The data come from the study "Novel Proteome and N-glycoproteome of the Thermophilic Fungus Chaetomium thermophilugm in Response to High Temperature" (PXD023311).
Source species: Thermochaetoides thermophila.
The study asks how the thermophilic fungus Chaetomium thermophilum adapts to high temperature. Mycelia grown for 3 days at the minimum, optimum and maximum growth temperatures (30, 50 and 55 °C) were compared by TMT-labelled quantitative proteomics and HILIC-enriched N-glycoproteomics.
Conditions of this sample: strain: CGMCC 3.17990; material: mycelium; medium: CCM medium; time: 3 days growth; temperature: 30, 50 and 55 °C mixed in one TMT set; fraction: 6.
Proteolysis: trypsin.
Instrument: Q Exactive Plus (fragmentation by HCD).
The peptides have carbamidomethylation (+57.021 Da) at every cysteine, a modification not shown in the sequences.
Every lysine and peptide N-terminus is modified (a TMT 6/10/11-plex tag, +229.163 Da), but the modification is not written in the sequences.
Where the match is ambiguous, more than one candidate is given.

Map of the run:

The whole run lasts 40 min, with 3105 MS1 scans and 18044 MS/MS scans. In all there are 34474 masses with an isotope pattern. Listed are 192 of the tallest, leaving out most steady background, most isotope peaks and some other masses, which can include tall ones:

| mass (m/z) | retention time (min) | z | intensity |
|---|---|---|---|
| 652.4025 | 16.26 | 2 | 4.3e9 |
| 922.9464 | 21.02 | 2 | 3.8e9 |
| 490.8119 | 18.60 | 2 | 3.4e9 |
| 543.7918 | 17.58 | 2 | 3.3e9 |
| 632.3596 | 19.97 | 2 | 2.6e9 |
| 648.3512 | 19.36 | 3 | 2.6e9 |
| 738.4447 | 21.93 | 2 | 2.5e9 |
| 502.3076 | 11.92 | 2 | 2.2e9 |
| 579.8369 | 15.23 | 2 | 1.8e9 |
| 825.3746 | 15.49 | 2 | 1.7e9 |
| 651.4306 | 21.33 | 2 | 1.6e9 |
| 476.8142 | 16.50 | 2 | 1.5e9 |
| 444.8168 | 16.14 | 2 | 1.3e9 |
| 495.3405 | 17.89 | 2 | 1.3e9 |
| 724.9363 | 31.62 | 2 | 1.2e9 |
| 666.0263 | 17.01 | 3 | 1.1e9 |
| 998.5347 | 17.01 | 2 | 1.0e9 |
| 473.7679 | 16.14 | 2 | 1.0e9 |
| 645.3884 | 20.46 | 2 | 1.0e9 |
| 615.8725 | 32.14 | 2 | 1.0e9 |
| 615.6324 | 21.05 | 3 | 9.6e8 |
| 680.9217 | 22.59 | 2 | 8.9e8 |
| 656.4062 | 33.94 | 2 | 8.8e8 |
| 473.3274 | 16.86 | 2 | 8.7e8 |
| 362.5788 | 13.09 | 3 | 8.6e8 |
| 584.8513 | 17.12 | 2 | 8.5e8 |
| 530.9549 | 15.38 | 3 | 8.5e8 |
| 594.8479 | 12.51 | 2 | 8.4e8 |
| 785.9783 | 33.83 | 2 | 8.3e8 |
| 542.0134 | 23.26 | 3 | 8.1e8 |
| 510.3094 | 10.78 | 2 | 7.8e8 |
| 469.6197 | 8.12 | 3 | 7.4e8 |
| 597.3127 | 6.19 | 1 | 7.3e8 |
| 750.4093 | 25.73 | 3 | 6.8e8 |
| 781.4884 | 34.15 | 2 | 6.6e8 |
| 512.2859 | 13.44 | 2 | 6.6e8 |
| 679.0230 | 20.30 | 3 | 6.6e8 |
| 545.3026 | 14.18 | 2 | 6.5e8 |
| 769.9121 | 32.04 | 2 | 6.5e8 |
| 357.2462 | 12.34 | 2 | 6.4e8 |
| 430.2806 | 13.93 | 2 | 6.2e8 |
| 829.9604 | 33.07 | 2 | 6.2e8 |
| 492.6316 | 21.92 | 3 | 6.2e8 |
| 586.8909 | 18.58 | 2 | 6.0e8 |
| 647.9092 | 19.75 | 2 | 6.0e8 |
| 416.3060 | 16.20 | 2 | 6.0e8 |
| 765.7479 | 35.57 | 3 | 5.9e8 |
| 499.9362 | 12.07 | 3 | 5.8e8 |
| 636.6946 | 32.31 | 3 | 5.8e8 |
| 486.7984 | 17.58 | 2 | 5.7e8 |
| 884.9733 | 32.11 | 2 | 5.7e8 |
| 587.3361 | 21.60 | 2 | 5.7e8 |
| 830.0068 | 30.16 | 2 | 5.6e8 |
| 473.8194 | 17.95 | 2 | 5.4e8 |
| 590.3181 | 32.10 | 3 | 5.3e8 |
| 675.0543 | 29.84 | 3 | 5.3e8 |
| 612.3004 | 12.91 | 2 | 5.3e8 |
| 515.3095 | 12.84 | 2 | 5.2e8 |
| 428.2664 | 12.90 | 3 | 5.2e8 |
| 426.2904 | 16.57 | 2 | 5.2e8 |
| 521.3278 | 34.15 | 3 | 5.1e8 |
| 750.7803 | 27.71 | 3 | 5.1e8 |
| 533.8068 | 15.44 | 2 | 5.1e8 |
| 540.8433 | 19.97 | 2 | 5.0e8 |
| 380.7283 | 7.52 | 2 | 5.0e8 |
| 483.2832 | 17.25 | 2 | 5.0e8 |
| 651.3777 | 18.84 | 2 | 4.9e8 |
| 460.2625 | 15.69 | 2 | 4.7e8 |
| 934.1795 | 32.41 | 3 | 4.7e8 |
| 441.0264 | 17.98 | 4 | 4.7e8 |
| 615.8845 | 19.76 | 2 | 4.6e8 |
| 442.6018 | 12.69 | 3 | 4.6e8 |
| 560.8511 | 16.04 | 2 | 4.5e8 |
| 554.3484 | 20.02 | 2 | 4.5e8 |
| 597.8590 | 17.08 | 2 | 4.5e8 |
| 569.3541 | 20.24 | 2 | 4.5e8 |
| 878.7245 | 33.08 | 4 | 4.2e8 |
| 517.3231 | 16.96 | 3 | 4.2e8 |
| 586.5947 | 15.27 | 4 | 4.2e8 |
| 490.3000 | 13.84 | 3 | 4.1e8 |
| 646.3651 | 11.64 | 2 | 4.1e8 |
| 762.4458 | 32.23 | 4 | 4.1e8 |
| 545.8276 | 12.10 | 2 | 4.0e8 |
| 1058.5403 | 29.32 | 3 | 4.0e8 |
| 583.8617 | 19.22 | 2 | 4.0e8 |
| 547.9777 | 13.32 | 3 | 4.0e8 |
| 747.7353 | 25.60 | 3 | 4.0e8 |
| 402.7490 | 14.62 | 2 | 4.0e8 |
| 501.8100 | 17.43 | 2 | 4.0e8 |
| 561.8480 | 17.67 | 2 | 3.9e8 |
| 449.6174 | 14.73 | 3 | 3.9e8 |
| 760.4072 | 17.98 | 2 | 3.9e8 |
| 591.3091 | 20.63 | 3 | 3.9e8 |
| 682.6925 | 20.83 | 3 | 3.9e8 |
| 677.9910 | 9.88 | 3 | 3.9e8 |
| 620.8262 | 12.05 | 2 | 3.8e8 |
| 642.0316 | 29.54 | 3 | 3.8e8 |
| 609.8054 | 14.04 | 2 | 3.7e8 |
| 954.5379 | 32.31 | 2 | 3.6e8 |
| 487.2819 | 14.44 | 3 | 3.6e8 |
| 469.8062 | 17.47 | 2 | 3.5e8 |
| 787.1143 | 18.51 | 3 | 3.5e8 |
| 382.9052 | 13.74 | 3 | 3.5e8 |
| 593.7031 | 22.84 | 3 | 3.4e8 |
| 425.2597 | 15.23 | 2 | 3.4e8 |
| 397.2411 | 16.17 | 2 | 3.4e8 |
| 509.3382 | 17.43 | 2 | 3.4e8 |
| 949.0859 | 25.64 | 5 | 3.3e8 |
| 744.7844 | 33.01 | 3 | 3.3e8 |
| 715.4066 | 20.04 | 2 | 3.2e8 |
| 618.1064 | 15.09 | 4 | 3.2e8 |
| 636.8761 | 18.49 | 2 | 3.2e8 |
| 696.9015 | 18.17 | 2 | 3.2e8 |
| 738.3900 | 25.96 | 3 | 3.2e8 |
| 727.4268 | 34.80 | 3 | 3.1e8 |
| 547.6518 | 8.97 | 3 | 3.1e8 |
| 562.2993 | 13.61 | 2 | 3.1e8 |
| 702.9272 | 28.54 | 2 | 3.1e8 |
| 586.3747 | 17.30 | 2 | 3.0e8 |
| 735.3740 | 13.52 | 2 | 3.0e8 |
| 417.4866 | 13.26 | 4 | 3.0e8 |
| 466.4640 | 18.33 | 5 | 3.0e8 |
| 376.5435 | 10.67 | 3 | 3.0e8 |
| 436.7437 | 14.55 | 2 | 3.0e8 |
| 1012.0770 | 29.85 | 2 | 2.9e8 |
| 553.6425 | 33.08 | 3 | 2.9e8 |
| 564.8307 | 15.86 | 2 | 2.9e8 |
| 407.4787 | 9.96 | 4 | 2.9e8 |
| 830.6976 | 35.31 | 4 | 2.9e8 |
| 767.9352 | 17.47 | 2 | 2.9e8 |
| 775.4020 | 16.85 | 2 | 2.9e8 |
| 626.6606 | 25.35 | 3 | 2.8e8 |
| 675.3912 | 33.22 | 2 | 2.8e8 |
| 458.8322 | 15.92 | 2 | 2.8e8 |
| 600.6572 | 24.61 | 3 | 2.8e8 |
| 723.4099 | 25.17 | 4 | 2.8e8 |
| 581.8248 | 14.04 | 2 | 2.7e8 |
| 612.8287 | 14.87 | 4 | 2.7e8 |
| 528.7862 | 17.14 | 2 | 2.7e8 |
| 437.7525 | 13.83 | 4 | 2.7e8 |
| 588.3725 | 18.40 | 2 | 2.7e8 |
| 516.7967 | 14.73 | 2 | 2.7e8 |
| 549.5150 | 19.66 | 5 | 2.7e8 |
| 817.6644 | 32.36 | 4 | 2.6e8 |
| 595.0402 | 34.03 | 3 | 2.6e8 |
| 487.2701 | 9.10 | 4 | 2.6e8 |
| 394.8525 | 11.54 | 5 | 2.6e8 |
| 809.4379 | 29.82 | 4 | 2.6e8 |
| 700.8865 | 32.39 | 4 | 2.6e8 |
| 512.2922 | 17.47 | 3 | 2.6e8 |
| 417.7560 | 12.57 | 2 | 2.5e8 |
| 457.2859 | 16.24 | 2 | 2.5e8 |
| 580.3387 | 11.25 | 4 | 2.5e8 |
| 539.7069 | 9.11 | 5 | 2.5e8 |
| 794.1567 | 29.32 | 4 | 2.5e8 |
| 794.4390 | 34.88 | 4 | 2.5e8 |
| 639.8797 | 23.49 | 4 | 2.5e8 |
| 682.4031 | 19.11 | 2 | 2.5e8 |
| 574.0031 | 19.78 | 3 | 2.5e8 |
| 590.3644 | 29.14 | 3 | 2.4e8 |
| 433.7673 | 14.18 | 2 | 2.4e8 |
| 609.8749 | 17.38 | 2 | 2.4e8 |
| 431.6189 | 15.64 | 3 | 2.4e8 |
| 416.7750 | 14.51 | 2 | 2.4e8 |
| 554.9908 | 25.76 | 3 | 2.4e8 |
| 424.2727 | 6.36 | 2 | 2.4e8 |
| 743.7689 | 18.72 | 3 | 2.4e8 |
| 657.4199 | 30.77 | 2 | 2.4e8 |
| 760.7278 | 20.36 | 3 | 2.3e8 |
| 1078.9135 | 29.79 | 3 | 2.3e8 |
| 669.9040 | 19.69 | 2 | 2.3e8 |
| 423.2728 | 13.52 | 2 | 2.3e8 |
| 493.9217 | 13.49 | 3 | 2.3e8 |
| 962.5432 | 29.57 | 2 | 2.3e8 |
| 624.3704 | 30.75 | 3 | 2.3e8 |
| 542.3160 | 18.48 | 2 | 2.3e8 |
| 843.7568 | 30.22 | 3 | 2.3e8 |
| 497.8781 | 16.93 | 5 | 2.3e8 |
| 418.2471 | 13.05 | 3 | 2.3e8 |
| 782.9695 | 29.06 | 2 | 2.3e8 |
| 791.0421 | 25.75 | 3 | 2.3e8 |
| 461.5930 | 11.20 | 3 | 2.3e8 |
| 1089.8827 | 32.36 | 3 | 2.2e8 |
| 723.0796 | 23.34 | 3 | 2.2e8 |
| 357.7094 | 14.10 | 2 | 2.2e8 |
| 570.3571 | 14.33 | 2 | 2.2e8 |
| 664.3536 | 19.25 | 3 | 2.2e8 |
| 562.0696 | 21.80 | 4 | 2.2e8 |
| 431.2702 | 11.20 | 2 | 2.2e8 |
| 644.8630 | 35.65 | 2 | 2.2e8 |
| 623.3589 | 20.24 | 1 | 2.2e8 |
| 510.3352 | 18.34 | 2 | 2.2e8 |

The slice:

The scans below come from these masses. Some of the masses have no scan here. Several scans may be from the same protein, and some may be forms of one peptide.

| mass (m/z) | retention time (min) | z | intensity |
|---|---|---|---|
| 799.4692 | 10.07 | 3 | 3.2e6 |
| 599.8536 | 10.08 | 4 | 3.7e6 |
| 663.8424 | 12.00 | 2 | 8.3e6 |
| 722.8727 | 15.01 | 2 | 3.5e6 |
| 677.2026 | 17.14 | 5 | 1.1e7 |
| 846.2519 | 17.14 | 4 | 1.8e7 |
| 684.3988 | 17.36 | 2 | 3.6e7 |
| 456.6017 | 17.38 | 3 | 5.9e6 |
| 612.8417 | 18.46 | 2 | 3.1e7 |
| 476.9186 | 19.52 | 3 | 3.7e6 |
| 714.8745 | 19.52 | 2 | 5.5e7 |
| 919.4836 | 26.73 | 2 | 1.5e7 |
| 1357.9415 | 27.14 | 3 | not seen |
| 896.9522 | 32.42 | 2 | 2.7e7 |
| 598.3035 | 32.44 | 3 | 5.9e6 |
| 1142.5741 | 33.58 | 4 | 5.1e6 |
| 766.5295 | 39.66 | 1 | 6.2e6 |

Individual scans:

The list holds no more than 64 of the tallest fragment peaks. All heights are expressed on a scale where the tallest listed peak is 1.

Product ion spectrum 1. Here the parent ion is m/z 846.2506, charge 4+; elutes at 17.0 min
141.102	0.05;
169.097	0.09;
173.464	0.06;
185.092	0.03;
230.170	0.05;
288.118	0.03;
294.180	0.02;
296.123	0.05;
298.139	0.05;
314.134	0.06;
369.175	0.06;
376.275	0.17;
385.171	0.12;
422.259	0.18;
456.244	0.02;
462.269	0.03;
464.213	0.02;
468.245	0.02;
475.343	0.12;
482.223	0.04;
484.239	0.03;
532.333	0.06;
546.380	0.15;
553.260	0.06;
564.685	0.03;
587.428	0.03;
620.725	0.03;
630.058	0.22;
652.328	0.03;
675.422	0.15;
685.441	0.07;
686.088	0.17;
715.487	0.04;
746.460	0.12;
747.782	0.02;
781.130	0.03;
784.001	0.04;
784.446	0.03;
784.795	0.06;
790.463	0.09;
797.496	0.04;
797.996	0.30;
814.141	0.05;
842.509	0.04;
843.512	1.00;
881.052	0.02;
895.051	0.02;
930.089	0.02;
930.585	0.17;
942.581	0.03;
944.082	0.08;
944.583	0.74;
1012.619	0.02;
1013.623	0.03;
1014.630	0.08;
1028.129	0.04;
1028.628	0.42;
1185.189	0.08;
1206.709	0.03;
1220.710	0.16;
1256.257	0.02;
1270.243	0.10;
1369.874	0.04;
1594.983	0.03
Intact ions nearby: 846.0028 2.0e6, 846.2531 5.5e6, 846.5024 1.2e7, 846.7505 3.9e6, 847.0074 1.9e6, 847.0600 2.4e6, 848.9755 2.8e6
Possible identities:
* KQPAEKPQPPVPAPSEAVPAEAVK: firm, 99%
Assigned peaks:
y1 +K: 376.275
y2 +V: 475.343
y3 +A: 546.380
y4 +E: 675.422
y5 +A: 746.460
y6 +P: 843.512
y6++: 422.259
y7 +V: 942.581
y8 +A: 1013.623
b1 +K: 587.428
b2 +Q: 715.487
b5 +PAE: 1012.619
b6 +K: 1369.874
b6++: 685.441
b8 +PQ: 1594.983
b8++: 797.996
b8+++: 532.333
b9+++ +P: 564.685
b10++ +P: 895.051
b11++ +V: 944.583
b11+++: 630.058
b13++ +PA: 1028.628
b13+++: 686.088
b16++ +PSE: 1185.189
b16+++: 790.463
b17++ +A: 1220.710
b17+++: 814.141
b18++ +V: 1270.243
internal PA-CO: 141.102
internal PA: 169.097
internal PS: 185.092
internal SEA: 288.118
internal PPV: 294.180
internal PSE-H2O: 296.123
internal PAE: 298.139
internal PSE: 314.134
internal PAEA: 369.175
internal APSE: 385.171
internal PPVPA: 462.269
internal PAEAV: 468.245
internal PAPSE: 482.223
internal PSEAV: 484.239
internal PAPSEA: 553.260
tag ion: 230.170

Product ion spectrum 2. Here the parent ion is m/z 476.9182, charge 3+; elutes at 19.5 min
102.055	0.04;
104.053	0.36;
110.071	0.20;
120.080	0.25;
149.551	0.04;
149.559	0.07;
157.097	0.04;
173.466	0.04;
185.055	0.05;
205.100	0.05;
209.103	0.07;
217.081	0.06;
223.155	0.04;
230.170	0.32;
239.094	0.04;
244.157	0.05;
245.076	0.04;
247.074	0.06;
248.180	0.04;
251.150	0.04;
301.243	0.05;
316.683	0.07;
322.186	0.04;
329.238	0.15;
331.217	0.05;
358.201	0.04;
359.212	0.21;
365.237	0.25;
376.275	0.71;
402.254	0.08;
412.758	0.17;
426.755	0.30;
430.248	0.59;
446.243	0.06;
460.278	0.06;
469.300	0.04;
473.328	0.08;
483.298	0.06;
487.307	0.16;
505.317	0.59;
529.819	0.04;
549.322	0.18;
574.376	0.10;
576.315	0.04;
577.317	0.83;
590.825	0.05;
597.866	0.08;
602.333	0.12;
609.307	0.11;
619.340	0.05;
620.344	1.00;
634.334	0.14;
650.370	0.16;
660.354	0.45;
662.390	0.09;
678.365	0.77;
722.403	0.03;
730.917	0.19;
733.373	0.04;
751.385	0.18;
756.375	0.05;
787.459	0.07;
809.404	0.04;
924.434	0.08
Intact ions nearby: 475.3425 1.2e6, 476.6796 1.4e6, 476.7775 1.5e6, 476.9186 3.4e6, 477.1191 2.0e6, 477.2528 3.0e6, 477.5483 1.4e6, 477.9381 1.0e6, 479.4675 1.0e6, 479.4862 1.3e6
Possible identities:
* EAFTMDEK: firm, 99%
Assigned peaks:
y1 +K: 376.275
y2 +E: 505.317
y3 +D: 620.344
y4 +M: 751.385
b1 +E: 359.212
b2 +A: 430.248
b3 +F: 577.317
b4 +T: 678.365
b5 +M: 809.404
b6 +D: 924.434
y2-H2O: 487.307
y2-H2O++: 244.157
y3-H2O: 602.333
y4-H2O: 733.373
b4-H2O: 660.354
a1: 331.217
a2: 402.254
a3: 549.322
a4: 650.370
internal DE-CO: 217.081
internal DE: 245.076
internal MD: 247.074
imm(E): 102.055
imm(M): 104.053
imm(F): 120.080
tag ion: 230.170

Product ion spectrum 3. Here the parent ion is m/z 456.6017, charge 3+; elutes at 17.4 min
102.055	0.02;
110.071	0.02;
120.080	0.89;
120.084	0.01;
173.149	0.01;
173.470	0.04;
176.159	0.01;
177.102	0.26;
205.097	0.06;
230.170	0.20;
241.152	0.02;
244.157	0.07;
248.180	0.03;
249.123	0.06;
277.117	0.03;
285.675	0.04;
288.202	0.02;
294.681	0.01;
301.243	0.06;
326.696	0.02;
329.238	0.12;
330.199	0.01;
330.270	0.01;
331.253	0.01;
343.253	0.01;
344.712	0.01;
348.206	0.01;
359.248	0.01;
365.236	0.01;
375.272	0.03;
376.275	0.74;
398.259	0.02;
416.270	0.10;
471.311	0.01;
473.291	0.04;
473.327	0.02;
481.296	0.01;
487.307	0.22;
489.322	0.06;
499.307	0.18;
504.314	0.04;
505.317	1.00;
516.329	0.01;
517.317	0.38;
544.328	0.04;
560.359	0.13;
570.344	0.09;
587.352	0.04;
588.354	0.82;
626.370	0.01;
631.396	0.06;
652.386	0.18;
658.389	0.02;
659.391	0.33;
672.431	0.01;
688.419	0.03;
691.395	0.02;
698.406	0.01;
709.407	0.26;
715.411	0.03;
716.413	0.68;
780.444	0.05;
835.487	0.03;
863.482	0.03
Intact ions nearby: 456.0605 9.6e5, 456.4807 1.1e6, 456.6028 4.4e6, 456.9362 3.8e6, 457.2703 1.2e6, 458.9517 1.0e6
Possible identities:
* VSTAAGFEK: firm, 99%
Assigned peaks:
y1 +K: 376.275
y2 +E: 505.317
y3 +F: 652.386
y3++: 326.696
y4 +G: 709.407
y5 +A: 780.444
b1 +V: 329.238
b2 +S: 416.270
b3 +T: 517.317
b4 +A: 588.354
b5 +A: 659.391
b6 +G: 716.413
b7 +F: 863.482
y1-NH3: 359.248
y2-H2O: 487.307
y2-H2O++: 244.157
y4-H2O: 691.395
b2-H2O: 398.259
b3-H2O: 499.307
b4-H2O: 570.344
b6-H2O: 698.406
a1: 301.243
a3: 489.322
a4: 560.359
a5: 631.396
a6: 688.419
a7: 835.487
internal GF-CO: 177.102
internal GF: 205.097
internal FE-CO: 249.123
internal FE: 277.117
imm(E): 102.055
imm(F): 120.080
tag ion: 230.170

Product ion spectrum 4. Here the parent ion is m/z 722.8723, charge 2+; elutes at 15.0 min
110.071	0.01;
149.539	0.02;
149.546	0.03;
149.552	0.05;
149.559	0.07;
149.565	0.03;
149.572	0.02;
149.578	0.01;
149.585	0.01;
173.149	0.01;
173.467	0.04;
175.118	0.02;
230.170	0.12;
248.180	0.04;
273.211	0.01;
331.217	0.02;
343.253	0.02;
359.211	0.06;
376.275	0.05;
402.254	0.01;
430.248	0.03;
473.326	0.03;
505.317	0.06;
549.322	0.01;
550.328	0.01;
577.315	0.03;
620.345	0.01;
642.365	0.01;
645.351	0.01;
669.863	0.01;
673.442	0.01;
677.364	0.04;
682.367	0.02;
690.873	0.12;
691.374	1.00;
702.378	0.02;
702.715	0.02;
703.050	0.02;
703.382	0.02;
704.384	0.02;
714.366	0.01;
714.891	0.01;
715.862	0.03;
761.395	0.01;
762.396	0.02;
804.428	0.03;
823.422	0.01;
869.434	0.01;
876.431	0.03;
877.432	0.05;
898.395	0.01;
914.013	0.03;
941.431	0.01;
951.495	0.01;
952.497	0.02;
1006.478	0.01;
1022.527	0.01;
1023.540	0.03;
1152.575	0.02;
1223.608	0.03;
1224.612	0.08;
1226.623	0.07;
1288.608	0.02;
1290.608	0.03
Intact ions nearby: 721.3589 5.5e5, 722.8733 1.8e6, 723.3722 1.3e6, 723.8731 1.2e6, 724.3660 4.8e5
Compared with scan 2, this peptide measures about 16.00 Da heavier. The peaks in common include that scan's b1, b2, b3, y1, y2 and y3.
Possible identities:
* EAFTM(+15.99)DEK: good, 90%
Assigned peaks:
y1 +K: 376.275
y2 +E: 505.317
y3 +D: 620.345
b1 +E: 359.211
b2 +A: 430.248
b3 +F: 577.315
y4-CH4SO: 703.382
y5-CH4SO: 804.428
y6-CH4SO: 951.495
y7-CH4SO: 1022.527
b5-CH4SO: 761.395
b6-CH4SO: 876.431
a1: 331.217
a2: 402.254
a3: 549.322
precursor-CH4SO++: 690.873
tag ion: 230.170

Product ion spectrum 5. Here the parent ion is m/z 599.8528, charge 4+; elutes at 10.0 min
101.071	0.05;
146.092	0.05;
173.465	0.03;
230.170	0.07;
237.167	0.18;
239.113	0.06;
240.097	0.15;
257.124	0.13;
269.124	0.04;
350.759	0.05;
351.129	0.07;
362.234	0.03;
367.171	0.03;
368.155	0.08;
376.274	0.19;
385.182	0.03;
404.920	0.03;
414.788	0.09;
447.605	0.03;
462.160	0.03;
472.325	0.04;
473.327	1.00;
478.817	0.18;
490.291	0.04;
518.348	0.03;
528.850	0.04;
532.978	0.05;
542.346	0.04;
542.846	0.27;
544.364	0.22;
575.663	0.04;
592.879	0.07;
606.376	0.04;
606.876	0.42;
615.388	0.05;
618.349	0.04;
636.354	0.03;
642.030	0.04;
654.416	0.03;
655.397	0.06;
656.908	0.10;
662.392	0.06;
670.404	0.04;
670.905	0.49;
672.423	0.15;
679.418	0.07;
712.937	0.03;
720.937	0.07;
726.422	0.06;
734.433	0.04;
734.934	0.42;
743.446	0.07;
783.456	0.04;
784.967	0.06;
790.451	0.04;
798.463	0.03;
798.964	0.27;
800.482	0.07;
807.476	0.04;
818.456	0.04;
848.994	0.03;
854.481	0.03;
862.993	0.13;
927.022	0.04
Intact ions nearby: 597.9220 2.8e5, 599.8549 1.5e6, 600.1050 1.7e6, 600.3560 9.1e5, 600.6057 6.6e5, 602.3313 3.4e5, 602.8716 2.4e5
Possible identities:
* LKQQQQQQQQQAPK: firm, 99%
Assigned peaks:
y1 +K: 376.274
y2 +P: 473.327
y2++: 237.167
y3 +A: 544.364
y4 +Q: 672.423
y5 +Q: 800.482
b2++ +LK: 350.759
b3++ +Q: 414.788
b4++ +Q: 478.817
b5++ +Q: 542.846
b6++ +Q: 606.876
b7++ +Q: 670.905
b8++ +Q: 734.934
b9++ +Q: 798.964
b10++ +Q: 862.993
b11++ +Q: 927.022
y4-H2O: 654.416
y4-NH3: 655.397
y5-NH3: 783.456
b7-NH3++: 662.392
b8-NH3++: 726.422
b9-NH3++: 790.451
b10-NH3++: 854.481
internal QQ: 257.124
internal QQQ: 385.182
imm(Q): 101.071
tag ion: 230.170

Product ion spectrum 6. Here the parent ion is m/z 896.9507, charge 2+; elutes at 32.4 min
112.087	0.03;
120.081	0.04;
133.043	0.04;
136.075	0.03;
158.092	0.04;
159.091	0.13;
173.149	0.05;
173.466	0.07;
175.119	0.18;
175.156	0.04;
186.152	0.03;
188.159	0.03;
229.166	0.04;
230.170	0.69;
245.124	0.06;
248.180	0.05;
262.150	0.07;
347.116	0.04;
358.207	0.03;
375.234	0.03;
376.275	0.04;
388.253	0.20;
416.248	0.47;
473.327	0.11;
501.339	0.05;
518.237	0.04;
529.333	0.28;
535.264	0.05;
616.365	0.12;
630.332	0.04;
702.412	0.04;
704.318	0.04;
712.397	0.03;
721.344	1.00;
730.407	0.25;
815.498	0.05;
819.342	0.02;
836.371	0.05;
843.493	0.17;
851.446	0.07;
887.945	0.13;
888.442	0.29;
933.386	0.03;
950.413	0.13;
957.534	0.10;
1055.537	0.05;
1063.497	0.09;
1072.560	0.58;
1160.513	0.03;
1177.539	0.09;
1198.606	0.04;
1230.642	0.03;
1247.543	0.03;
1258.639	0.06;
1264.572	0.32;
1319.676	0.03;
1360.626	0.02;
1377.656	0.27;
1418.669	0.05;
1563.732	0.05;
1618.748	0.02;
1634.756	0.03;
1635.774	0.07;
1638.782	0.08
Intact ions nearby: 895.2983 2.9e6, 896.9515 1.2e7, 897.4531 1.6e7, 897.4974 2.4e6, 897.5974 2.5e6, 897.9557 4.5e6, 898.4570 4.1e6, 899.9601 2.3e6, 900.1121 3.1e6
Possible identities:
* WLSNINDWCISR: firm, 99%
Assigned peaks:
y1 +R: 175.119
y2 +S: 262.150
y3 +I: 375.234
y4 +C: 535.264
y5 +W: 721.344
y6 +D: 836.371
y7 +N: 950.413
y8 +I: 1063.497
y9 +N: 1177.539
y10 +S: 1264.572
y11 +L: 1377.656
b1 +W: 416.248
b2 +L: 529.333
b3 +S: 616.365
b4 +N: 730.407
b5 +I: 843.493
b6 +N: 957.534
b7 +D: 1072.560
b8 +W: 1258.639
b9 +C: 1418.669
y1-NH3: 158.092
y2-NH3: 245.124
y3-NH3: 358.207
y4-NH3: 518.237
y5-NH3: 704.318
y6-NH3: 819.342
y7-NH3: 933.386
y9-NH3: 1160.513
y10-NH3: 1247.543
y11-NH3: 1360.626
b4-H2O: 712.397
b7-NH3: 1055.537
a1: 388.253
a2: 501.339
a4: 702.412
a5: 815.498
a8: 1230.642
precursor-H2O++: 887.945
precursor-NH3++: 888.442
internal WC: 347.116
imm(R-NH3): 112.087
imm(C(cam)): 133.043
imm(W): 159.091
tag ion: 230.170

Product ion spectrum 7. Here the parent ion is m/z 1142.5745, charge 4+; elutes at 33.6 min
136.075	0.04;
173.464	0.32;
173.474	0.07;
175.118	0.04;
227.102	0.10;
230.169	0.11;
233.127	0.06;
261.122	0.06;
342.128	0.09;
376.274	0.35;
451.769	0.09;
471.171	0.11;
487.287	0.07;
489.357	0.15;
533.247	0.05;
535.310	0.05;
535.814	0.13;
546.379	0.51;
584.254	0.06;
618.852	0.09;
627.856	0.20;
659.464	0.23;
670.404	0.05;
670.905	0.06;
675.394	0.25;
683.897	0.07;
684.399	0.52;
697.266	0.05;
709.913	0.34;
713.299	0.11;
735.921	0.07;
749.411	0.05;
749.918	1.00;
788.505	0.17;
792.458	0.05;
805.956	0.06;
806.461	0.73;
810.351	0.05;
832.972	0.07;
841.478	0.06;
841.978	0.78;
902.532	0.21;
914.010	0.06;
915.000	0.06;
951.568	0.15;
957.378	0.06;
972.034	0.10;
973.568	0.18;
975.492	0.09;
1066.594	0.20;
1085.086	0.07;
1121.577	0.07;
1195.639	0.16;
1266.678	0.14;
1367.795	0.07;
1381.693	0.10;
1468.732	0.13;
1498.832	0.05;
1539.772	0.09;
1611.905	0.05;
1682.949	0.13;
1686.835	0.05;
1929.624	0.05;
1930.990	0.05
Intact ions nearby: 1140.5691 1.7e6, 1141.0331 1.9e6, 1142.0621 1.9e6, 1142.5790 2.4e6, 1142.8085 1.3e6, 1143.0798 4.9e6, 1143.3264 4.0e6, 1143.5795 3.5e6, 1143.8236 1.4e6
Possible identities:
* KAEDAPPSIMLAPYPEPEDELEFASDAEDYELGLK: firm, 99%
Assigned peaks:
y1 +K: 376.274
y2 +L: 489.357
y3 +G: 546.379
y4 +L: 659.464
y5 +E: 788.505
y6 +Y: 951.568
y7 +D: 1066.594
y8 +E: 1195.639
y9 +A: 1266.678
y10 +D: 1381.693
y11 +S: 1468.732
y12 +A: 1539.772
y13 +F: 1686.835
b4: 902.532
b4++: 451.769
b5 +A: 973.568
b5++: 487.287
b6++ +P: 535.814
b8++ +PS: 627.856
b9 +I: 1367.795
b9++: 684.399
b10 +M: 1498.832
b10++: 749.918
b11 +L: 1611.905
b11++: 806.461
b12 +A: 1682.949
b12++: 841.978
b14++ +PY: 972.034
b16++ +PE: 1085.086
b8-H2O++: 618.852
b9-H2O++: 675.394
b12-H2O++: 832.972
internal PE: 227.102
internal PY-CO: 233.127
internal PY: 261.122
internal PED: 342.128
internal EPED: 471.171
internal PEDEL: 584.254
internal PEPEDE: 697.266
internal PEDELE: 713.299
imm(Y): 136.075
tag ion: 230.169

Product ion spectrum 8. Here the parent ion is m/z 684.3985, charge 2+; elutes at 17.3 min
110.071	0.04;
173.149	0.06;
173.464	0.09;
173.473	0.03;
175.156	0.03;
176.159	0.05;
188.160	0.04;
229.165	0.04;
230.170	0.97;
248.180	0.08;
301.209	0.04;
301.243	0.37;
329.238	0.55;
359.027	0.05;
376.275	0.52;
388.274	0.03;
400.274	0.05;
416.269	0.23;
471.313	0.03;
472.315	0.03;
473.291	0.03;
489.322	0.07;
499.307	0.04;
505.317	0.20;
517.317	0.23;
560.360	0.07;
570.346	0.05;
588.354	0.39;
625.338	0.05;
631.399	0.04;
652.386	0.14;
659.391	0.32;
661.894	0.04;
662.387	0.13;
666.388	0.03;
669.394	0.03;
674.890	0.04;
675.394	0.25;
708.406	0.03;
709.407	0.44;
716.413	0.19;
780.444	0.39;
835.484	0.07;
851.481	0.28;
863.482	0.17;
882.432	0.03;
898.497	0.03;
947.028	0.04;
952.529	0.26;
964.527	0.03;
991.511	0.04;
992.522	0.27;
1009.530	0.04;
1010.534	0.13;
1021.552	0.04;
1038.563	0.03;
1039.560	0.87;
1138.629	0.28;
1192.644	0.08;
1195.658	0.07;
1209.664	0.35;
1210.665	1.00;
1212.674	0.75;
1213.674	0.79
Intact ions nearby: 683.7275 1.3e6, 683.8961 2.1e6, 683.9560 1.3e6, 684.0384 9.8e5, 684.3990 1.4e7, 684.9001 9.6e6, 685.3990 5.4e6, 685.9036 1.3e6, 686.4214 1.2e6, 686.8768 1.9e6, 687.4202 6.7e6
Same neutral mass as scan 3, at another charge and at about the same time. The peaks in common include scan 3's b5, b6, b7, y1, y2, y3, y4 and y5.
Possible identities:
* VSTAAGFEK: firm, 99%
Assigned peaks:
y1 +K: 376.275
y2 +E: 505.317
y3 +F: 652.386
y4 +G: 709.407
y5 +A: 780.444
y6 +A: 851.481
y7 +T: 952.529
y8 +S: 1039.560
b1 +V: 329.238
b2 +S: 416.269
b3 +T: 517.317
b4 +A: 588.354
b5 +A: 659.391
b6 +G: 716.413
b7 +F: 863.482
b8 +E: 992.522
y8-H2O: 1021.552
b3-H2O: 499.307
b4-H2O: 570.346
a1: 301.243
a2: 388.274
a3: 489.322
a4: 560.360
a5: 631.399
a7: 835.484
a8: 964.527
precursor-H2O++: 675.394
tag ion: 230.170

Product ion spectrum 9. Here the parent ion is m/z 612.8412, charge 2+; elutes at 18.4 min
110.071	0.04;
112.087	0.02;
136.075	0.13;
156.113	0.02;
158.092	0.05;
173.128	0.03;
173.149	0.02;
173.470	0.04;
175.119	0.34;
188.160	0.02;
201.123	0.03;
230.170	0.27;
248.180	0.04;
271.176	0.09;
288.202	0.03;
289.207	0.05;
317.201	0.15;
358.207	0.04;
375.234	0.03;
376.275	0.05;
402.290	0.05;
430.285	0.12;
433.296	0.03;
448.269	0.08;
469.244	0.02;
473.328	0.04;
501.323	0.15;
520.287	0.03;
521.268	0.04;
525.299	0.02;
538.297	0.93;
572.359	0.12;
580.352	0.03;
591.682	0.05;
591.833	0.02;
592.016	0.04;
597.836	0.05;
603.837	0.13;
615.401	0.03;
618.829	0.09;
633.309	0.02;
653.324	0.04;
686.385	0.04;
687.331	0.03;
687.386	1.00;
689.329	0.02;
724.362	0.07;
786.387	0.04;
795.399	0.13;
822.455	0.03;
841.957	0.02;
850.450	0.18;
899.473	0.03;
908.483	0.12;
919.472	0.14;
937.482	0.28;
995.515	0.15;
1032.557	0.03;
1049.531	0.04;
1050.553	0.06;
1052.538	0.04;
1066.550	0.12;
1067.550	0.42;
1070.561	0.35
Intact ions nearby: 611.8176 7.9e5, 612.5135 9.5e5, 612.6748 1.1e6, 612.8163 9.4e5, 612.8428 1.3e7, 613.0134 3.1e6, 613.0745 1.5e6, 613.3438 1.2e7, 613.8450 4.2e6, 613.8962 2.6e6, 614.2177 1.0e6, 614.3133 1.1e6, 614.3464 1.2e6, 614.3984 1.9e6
Possible identities:
* SLAADYSIR: firm, 99%
Assigned peaks:
y1 +R: 175.119
y2 +I: 288.202
y3 +S: 375.234
y4 +Y: 538.297
y5 +D: 653.324
y6 +A: 724.362
y7 +A: 795.399
y8 +L: 908.483
b1 +S: 317.201
b2 +L: 430.285
b3 +A: 501.323
b4 +A: 572.359
b5 +D: 687.386
b6 +Y: 850.450
b7 +S: 937.482
y1-NH3: 158.092
y2-NH3: 271.176
y3-NH3: 358.207
y4-H2O: 520.287
y4-NH3: 521.268
b7-H2O: 919.472
b8-H2O: 1032.557
a1: 289.207
a2: 402.290
a3: 473.328
a6: 822.455
precursor-H2O++: 603.837
internal SI-CO: 173.128
internal SI: 201.123
imm(R-NH3): 112.087
imm(Y): 136.075
tag ion: 230.170

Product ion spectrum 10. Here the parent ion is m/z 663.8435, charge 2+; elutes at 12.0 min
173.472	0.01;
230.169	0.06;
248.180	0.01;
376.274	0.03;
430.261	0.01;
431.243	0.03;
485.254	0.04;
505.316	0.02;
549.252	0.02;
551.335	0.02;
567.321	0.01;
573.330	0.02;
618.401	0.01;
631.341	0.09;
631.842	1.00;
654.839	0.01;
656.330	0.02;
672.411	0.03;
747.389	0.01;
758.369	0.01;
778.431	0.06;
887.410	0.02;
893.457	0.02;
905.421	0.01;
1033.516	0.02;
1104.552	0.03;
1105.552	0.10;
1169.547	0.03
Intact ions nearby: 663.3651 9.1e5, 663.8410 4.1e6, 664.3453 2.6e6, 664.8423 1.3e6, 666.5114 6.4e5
Possible identities:
* GM(+15.99)DCIEK: good, 90%
Assigned peaks:
y1 +K: 376.274
y2 +E: 505.316
y3 +I: 618.401
y4 +C: 778.431
y5 +D: 893.457
b3 +GM(+15.99)D: 549.252
b3-CH4SO: 485.254
b5-CH4SO: 758.369
b6-CH4SO: 887.410
precursor-CH4SO++: 631.842
precursor-H2O++: 654.839
tag ion: 230.169

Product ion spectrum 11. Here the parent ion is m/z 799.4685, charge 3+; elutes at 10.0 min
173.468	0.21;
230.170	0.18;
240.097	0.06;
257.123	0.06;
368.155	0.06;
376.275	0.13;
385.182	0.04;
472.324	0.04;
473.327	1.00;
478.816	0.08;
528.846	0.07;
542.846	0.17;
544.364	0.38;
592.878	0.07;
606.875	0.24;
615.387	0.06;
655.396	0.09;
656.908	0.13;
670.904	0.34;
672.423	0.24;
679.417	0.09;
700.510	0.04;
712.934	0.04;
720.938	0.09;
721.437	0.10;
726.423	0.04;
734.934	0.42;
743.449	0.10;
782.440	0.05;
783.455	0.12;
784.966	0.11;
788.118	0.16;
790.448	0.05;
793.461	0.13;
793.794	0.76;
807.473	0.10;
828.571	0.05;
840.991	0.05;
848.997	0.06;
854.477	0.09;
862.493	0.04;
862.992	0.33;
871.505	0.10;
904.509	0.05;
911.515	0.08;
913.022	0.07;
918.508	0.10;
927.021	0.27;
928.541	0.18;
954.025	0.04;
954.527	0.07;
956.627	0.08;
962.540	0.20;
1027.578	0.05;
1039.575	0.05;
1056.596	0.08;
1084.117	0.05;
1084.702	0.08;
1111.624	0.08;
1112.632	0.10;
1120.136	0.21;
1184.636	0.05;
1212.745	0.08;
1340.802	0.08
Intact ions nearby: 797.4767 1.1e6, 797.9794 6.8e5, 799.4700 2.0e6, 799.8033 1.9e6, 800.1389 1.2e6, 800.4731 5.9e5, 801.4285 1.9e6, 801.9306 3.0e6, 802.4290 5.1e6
The same neutral mass as scan 5, in a different charge state and at about the same time. The peaks in common include that scan's b7++, b8++, b10++, b11++, y1, y2, y3 and y4.
Possible identities:
* LKQQQQQQQQQAPK: firm, 99%
Assigned peaks:
y1 +K: 376.275
y2 +P: 473.327
y3 +A: 544.364
y4 +Q: 672.423
y6 +QQ: 928.541
y7 +Q: 1056.596
y13++: 1027.578
b2 +LK: 700.510
b3 +Q: 828.571
b4 +Q: 956.627
b4++: 478.816
b5++ +Q: 542.846
b6 +Q: 1212.745
b6++: 606.875
b7 +Q: 1340.802
b7++: 670.904
b8++ +Q: 734.934
b10++ +QQ: 862.992
b11++ +Q: 927.021
b12++ +A: 962.540
y4-NH3: 655.396
y5-NH3: 783.455
y6-NH3: 911.515
y7-NH3: 1039.575
b8-NH3++: 726.423
b9-NH3++: 790.448
b10-NH3++: 854.477
b11-NH3++: 918.508
b12-NH3++: 954.025
precursor-H2O+++: 793.461
precursor-NH3+++: 793.794
internal QQ: 257.123
internal QQQ: 385.182
tag ion: 230.170
b12-NH3++ isotope: 954.527

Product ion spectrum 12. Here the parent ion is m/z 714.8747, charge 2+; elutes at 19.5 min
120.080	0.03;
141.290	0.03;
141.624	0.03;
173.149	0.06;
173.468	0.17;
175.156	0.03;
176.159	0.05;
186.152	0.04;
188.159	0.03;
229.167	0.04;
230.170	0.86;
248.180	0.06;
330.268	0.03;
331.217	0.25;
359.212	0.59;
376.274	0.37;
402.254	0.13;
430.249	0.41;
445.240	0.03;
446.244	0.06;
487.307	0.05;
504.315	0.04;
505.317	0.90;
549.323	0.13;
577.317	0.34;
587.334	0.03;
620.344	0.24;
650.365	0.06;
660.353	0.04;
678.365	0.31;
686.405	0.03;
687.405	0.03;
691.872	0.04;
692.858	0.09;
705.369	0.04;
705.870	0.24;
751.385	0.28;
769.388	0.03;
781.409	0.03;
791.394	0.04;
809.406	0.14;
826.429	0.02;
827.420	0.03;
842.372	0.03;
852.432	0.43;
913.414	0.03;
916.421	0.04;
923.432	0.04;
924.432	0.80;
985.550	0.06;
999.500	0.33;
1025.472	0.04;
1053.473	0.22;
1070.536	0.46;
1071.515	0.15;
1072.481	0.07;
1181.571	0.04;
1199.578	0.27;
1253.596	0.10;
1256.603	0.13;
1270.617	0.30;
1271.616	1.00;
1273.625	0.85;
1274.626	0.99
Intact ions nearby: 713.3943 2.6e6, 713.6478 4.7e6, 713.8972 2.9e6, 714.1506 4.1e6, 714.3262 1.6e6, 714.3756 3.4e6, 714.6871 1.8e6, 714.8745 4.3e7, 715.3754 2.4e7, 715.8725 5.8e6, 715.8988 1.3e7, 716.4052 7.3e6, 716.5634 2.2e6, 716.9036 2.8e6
Same neutral mass as scan 2, in a different charge state and at about the same time. The peaks in common include that scan's b3, b4, b5, b6, y1, y2, y3 and y4.
Possible identities:
* EAFTMDEK: firm, 99%
Assigned peaks:
y1 +K: 376.274
y2 +E: 505.317
y3 +D: 620.344
y4 +M: 751.385
y5 +T: 852.432
y6 +F: 999.500
y7 +A: 1070.536
b1 +E: 359.212
b2 +A: 430.249
b3 +F: 577.317
b4 +T: 678.365
b5 +M: 809.406
b6 +D: 924.432
b7 +E: 1053.473
y2-H2O: 487.307
b4-H2O: 660.353
b5-H2O: 791.394
a1: 331.217
a2: 402.254
a3: 549.323
a4: 650.365
a5: 781.409
a7: 1025.472
precursor-H2O++: 705.870
imm(F): 120.080
tag ion: 230.170

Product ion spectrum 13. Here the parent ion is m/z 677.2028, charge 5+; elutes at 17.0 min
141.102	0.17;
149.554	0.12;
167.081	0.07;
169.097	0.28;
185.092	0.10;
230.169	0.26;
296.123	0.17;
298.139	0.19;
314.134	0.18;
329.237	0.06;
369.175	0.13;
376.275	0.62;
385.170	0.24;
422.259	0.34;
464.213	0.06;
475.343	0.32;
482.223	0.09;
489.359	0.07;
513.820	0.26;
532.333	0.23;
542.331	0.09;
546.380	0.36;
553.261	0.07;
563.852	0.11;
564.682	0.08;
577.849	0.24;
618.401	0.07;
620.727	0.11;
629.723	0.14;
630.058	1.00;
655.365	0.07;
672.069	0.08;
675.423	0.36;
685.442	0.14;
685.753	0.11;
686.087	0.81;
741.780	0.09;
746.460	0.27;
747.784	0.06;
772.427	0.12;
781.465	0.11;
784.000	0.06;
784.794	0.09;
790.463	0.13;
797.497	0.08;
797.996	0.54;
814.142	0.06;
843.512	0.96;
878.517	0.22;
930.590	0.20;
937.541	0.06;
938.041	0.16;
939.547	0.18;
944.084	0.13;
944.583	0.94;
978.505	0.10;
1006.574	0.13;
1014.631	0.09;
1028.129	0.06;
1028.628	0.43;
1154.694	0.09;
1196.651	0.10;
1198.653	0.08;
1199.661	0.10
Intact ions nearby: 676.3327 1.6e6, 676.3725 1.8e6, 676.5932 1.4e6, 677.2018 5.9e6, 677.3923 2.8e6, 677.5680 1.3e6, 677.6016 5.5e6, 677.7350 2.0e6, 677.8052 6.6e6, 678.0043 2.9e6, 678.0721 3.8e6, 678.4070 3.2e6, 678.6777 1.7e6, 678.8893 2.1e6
The same neutral mass as scan 1, in a different charge state and at about the same time. Recurring here: that scan's b17+++, y1, y2, y3, y4, y5, y6 and y6++.
Possible identities:
* KQPAEKPQPPVPAPSEAVPAEAVK: firm, 99%
Assigned peaks:
y1 +K: 376.275
y2 +V: 475.343
y3 +A: 546.380
y4 +E: 675.423
y5 +A: 746.460
y6 +P: 843.512
y6++: 422.259
b6++: 685.442
b8++ +PQ: 797.996
b8+++: 532.333
b9+++ +P: 564.682
b11++ +PV: 944.583
b11+++: 630.058
b13++ +PA: 1028.628
b13+++: 686.087
b16+++ +PSE: 790.463
b17+++ +A: 814.142
y11-NH3++: 655.365
internal PA-CO: 141.102
internal PS-H2O: 167.081
internal PA: 169.097
internal PS: 185.092
internal PSE-H2O: 296.123
internal PAE: 298.139
internal PSE: 314.134
internal PAEA: 369.175
internal APSE: 385.170
internal PAPSE: 482.223
internal PAPSEA: 553.261
tag ion: 230.169

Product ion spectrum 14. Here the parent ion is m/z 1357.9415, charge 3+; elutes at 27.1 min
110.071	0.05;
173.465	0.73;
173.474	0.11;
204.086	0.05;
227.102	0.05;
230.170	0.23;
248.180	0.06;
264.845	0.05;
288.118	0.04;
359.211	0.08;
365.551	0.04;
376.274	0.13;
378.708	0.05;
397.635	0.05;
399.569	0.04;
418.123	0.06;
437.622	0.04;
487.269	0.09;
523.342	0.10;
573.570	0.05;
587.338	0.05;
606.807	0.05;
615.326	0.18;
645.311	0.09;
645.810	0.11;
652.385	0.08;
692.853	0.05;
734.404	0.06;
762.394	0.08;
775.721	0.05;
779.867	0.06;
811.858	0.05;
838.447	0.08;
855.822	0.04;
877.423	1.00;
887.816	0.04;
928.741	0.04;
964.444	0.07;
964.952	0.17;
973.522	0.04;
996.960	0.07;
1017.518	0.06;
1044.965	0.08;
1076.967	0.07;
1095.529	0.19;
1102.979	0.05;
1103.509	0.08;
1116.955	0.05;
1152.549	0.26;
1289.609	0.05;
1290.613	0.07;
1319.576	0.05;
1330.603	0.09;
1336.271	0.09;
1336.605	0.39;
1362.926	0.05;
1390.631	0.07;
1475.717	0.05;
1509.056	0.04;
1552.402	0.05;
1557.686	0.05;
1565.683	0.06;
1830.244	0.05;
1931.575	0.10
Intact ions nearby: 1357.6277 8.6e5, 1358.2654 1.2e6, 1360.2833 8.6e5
Possible identities:
* EQGAFDPETGEINWDCPCLGGM(+15.99)AHGPCGEEFK selected as M+2: fair, 80%
Assigned peaks:
y1 +K: 376.274
y2 +F: 523.342
y3 +E: 652.385
y5 +GE: 838.447
y7 +PC: 1095.529
y8 +G: 1152.549
y9 +H: 1289.609
y9++: 645.311
b1 +E: 359.211
b2 +Q: 487.269
b4 +GA: 615.326
b5 +F: 762.394
b6 +D: 877.423
b8 +PE: 1103.509
b11 +TGE: 1390.631
a5: 734.404
internal ETG: 288.118
imm(H): 110.071
tag ion: 230.170
y9++ isotope: 645.810
y9 isotope: 1290.613

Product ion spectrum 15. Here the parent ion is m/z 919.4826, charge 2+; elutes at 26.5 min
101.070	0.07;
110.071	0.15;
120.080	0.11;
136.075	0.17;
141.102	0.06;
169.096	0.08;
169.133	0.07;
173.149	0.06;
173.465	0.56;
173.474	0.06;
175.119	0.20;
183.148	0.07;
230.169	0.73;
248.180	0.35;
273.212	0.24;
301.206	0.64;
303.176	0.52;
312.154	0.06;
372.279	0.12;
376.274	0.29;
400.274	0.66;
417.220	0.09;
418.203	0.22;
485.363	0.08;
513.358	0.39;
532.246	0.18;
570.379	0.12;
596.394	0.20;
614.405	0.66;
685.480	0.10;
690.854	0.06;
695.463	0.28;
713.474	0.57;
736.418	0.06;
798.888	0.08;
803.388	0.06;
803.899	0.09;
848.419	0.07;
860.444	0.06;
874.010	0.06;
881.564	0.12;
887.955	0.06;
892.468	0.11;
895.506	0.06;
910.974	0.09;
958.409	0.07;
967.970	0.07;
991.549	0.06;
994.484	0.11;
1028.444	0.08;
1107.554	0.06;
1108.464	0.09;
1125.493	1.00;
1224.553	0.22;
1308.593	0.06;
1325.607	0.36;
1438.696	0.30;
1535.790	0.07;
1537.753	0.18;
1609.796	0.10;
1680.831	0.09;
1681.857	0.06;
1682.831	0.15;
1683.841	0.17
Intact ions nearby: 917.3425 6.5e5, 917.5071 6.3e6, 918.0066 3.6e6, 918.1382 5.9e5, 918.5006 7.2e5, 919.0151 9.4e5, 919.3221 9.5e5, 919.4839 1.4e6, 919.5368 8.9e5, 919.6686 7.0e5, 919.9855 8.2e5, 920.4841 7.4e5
Possible identities:
* AVITVPAYFNDN(+0.98)QR: tentative, 50%
* AVITVPAYFN(+0.98)DNQR: tentative, 45%
Assigned peaks (first sequence):
y1 +R: 175.119
y2 +Q: 303.176
y3 +N(+0.98): 418.203
y8: 1028.444
y9 +P: 1125.493
y10 +V: 1224.553
y11 +T: 1325.607
y12 +I: 1438.696
y13 +V: 1537.753
b1 +A: 301.206
b2 +V: 400.274
b3 +I: 513.358
b4 +T: 614.405
b5 +V: 713.474
b7 +PA: 881.564
b12: 1535.790
y9-NH3: 1108.464
y11-NH3: 1308.593
b4-H2O: 596.394
b5-H2O: 695.463
a1: 273.212
a2: 372.279
a3: 485.363
a5: 685.480
precursor-NH3++: 910.974
internal PA-CO: 141.102
internal PA: 169.096
imm(Q): 101.070
imm(F): 120.080
imm(Y): 136.075
tag ion: 230.169

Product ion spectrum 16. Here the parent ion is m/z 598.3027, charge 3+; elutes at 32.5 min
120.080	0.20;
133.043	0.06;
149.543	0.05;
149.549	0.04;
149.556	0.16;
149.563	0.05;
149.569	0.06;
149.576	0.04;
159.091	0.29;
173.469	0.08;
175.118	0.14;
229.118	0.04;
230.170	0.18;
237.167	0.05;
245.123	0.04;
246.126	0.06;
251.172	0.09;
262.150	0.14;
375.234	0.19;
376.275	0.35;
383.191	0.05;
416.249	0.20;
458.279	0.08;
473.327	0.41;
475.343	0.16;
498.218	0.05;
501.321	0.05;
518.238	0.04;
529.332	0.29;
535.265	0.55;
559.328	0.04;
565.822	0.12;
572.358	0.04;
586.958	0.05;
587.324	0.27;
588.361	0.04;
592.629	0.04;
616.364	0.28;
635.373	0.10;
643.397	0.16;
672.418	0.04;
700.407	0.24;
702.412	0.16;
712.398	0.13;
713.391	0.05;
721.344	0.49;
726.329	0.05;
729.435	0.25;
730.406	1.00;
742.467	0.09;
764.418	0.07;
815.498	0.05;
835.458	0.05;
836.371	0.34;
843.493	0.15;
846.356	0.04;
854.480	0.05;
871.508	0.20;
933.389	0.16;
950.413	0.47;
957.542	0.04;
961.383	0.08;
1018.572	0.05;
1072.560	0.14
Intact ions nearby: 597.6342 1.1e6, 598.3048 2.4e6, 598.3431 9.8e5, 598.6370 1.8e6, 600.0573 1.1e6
Same neutral mass as scan 6, in a different charge state and at about the same time. Recurring here: that scan's b7, y1, y2, y3, y4, y5, y6 and y7.
Possible identities:
* WLSNINDWCISR: firm, 99%
Assigned peaks:
y1 +R: 175.118
y2 +S: 262.150
y3 +I: 375.234
y4 +C: 535.265
y5 +W: 721.344
y6 +D: 836.371
y7 +N: 950.413
b1 +W: 416.249
b2 +L: 529.332
b3 +S: 616.364
b4 +N: 730.406
b5 +I: 843.493
b6 +N: 957.542
b7 +D: 1072.560
y2-NH3: 245.123
y4-NH3: 518.238
y7-NH3: 933.389
b4-H2O: 712.398
a4: 702.412
a5: 815.498
precursor-NH3+++: 592.629
imm(C(cam)): 133.043
imm(W): 159.091
tag ion: 230.170
Looks chimeric with: AGLTAVEFWDPK/3 at m/z 598.01, with y1 376.275, y2 473.327, b4 572.358, b5 643.397, b6 742.467, b7 871.508, b8 1018.572

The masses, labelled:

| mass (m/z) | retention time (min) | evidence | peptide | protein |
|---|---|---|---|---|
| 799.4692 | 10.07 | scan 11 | LKQQQQQQQQQAPK | Valine--tRNA ligase, mitochondrial (G0S102) |
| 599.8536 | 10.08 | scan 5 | LKQQQQQQQQQAPK | Valine--tRNA ligase, mitochondrial (G0S102) |
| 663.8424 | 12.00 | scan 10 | GM(+15.99)DCIEK | Mitochondrial intermembrane space import and assembly protein 40 (G0SG38) |
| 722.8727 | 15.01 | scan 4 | EAFTM(+15.99)DEK | Valine--tRNA ligase, mitochondrial (G0S102) |
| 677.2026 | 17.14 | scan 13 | KQPAEKPQPPVPAPSEAVPAEAVK | Mitochondrial intermembrane space import and assembly protein 40 (G0SG38) |
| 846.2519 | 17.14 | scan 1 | KQPAEKPQPPVPAPSEAVPAEAVK | Mitochondrial intermembrane space import and assembly protein 40 (G0SG38) |
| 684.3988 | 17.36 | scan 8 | VSTAAGFEK | Valine--tRNA ligase, mitochondrial (G0S102) |
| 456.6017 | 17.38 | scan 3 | VSTAAGFEK | Valine--tRNA ligase, mitochondrial (G0S102) |
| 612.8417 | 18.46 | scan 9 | SLAADYSIR | Valine--tRNA ligase, mitochondrial (G0S102) |
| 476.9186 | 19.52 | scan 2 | EAFTMDEK | Valine--tRNA ligase, mitochondrial (G0S102) |
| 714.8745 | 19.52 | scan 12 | EAFTMDEK | Valine--tRNA ligase, mitochondrial (G0S102) |
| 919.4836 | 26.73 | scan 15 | AVITVPAYFNDN(+0.98)QR (site uncertain) | SSB1 |
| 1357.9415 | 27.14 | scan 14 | EQGAFDPETGEINWDCPCLGGM(+15.99)AHGPCGEEFK selected as M+2 (uncertain) | Mitochondrial intermembrane space import and assembly protein 40 (G0SG38), if the peptide is right |
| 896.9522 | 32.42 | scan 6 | WLSNINDWCISR | Valine--tRNA ligase, mitochondrial (G0S102) |
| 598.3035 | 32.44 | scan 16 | WLSNINDWCISR | Valine--tRNA ligase, mitochondrial (G0S102) |
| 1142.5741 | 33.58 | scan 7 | KAEDAPPSIMLAPYPEPEDELEFASDAEDYELGLK | Valine--tRNA ligase, mitochondrial (G0S102) |
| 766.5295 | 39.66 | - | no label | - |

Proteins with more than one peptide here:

- Scans 1, 10 and 13: 2 peptides of Mitochondrial intermembrane space import and assembly protein 40 (CTHT_0064920, G0SG38, Chaetomium thermophilum). These scans cover residues 115-138 and 223-229 of its 539 residues. Scan 14 may belong here too.
- Scans 2, 3, 4, 5, 6, 7, 8, 9, 11, 12 and 16: 6 peptides of Valine--tRNA ligase, mitochondrial (CTHT_0011860, G0S102, Chaetomium thermophilum). These scans cover residues 45-58, 213-220, 481-492, 842-876, 883-891 and 900-908 of its 1037 residues.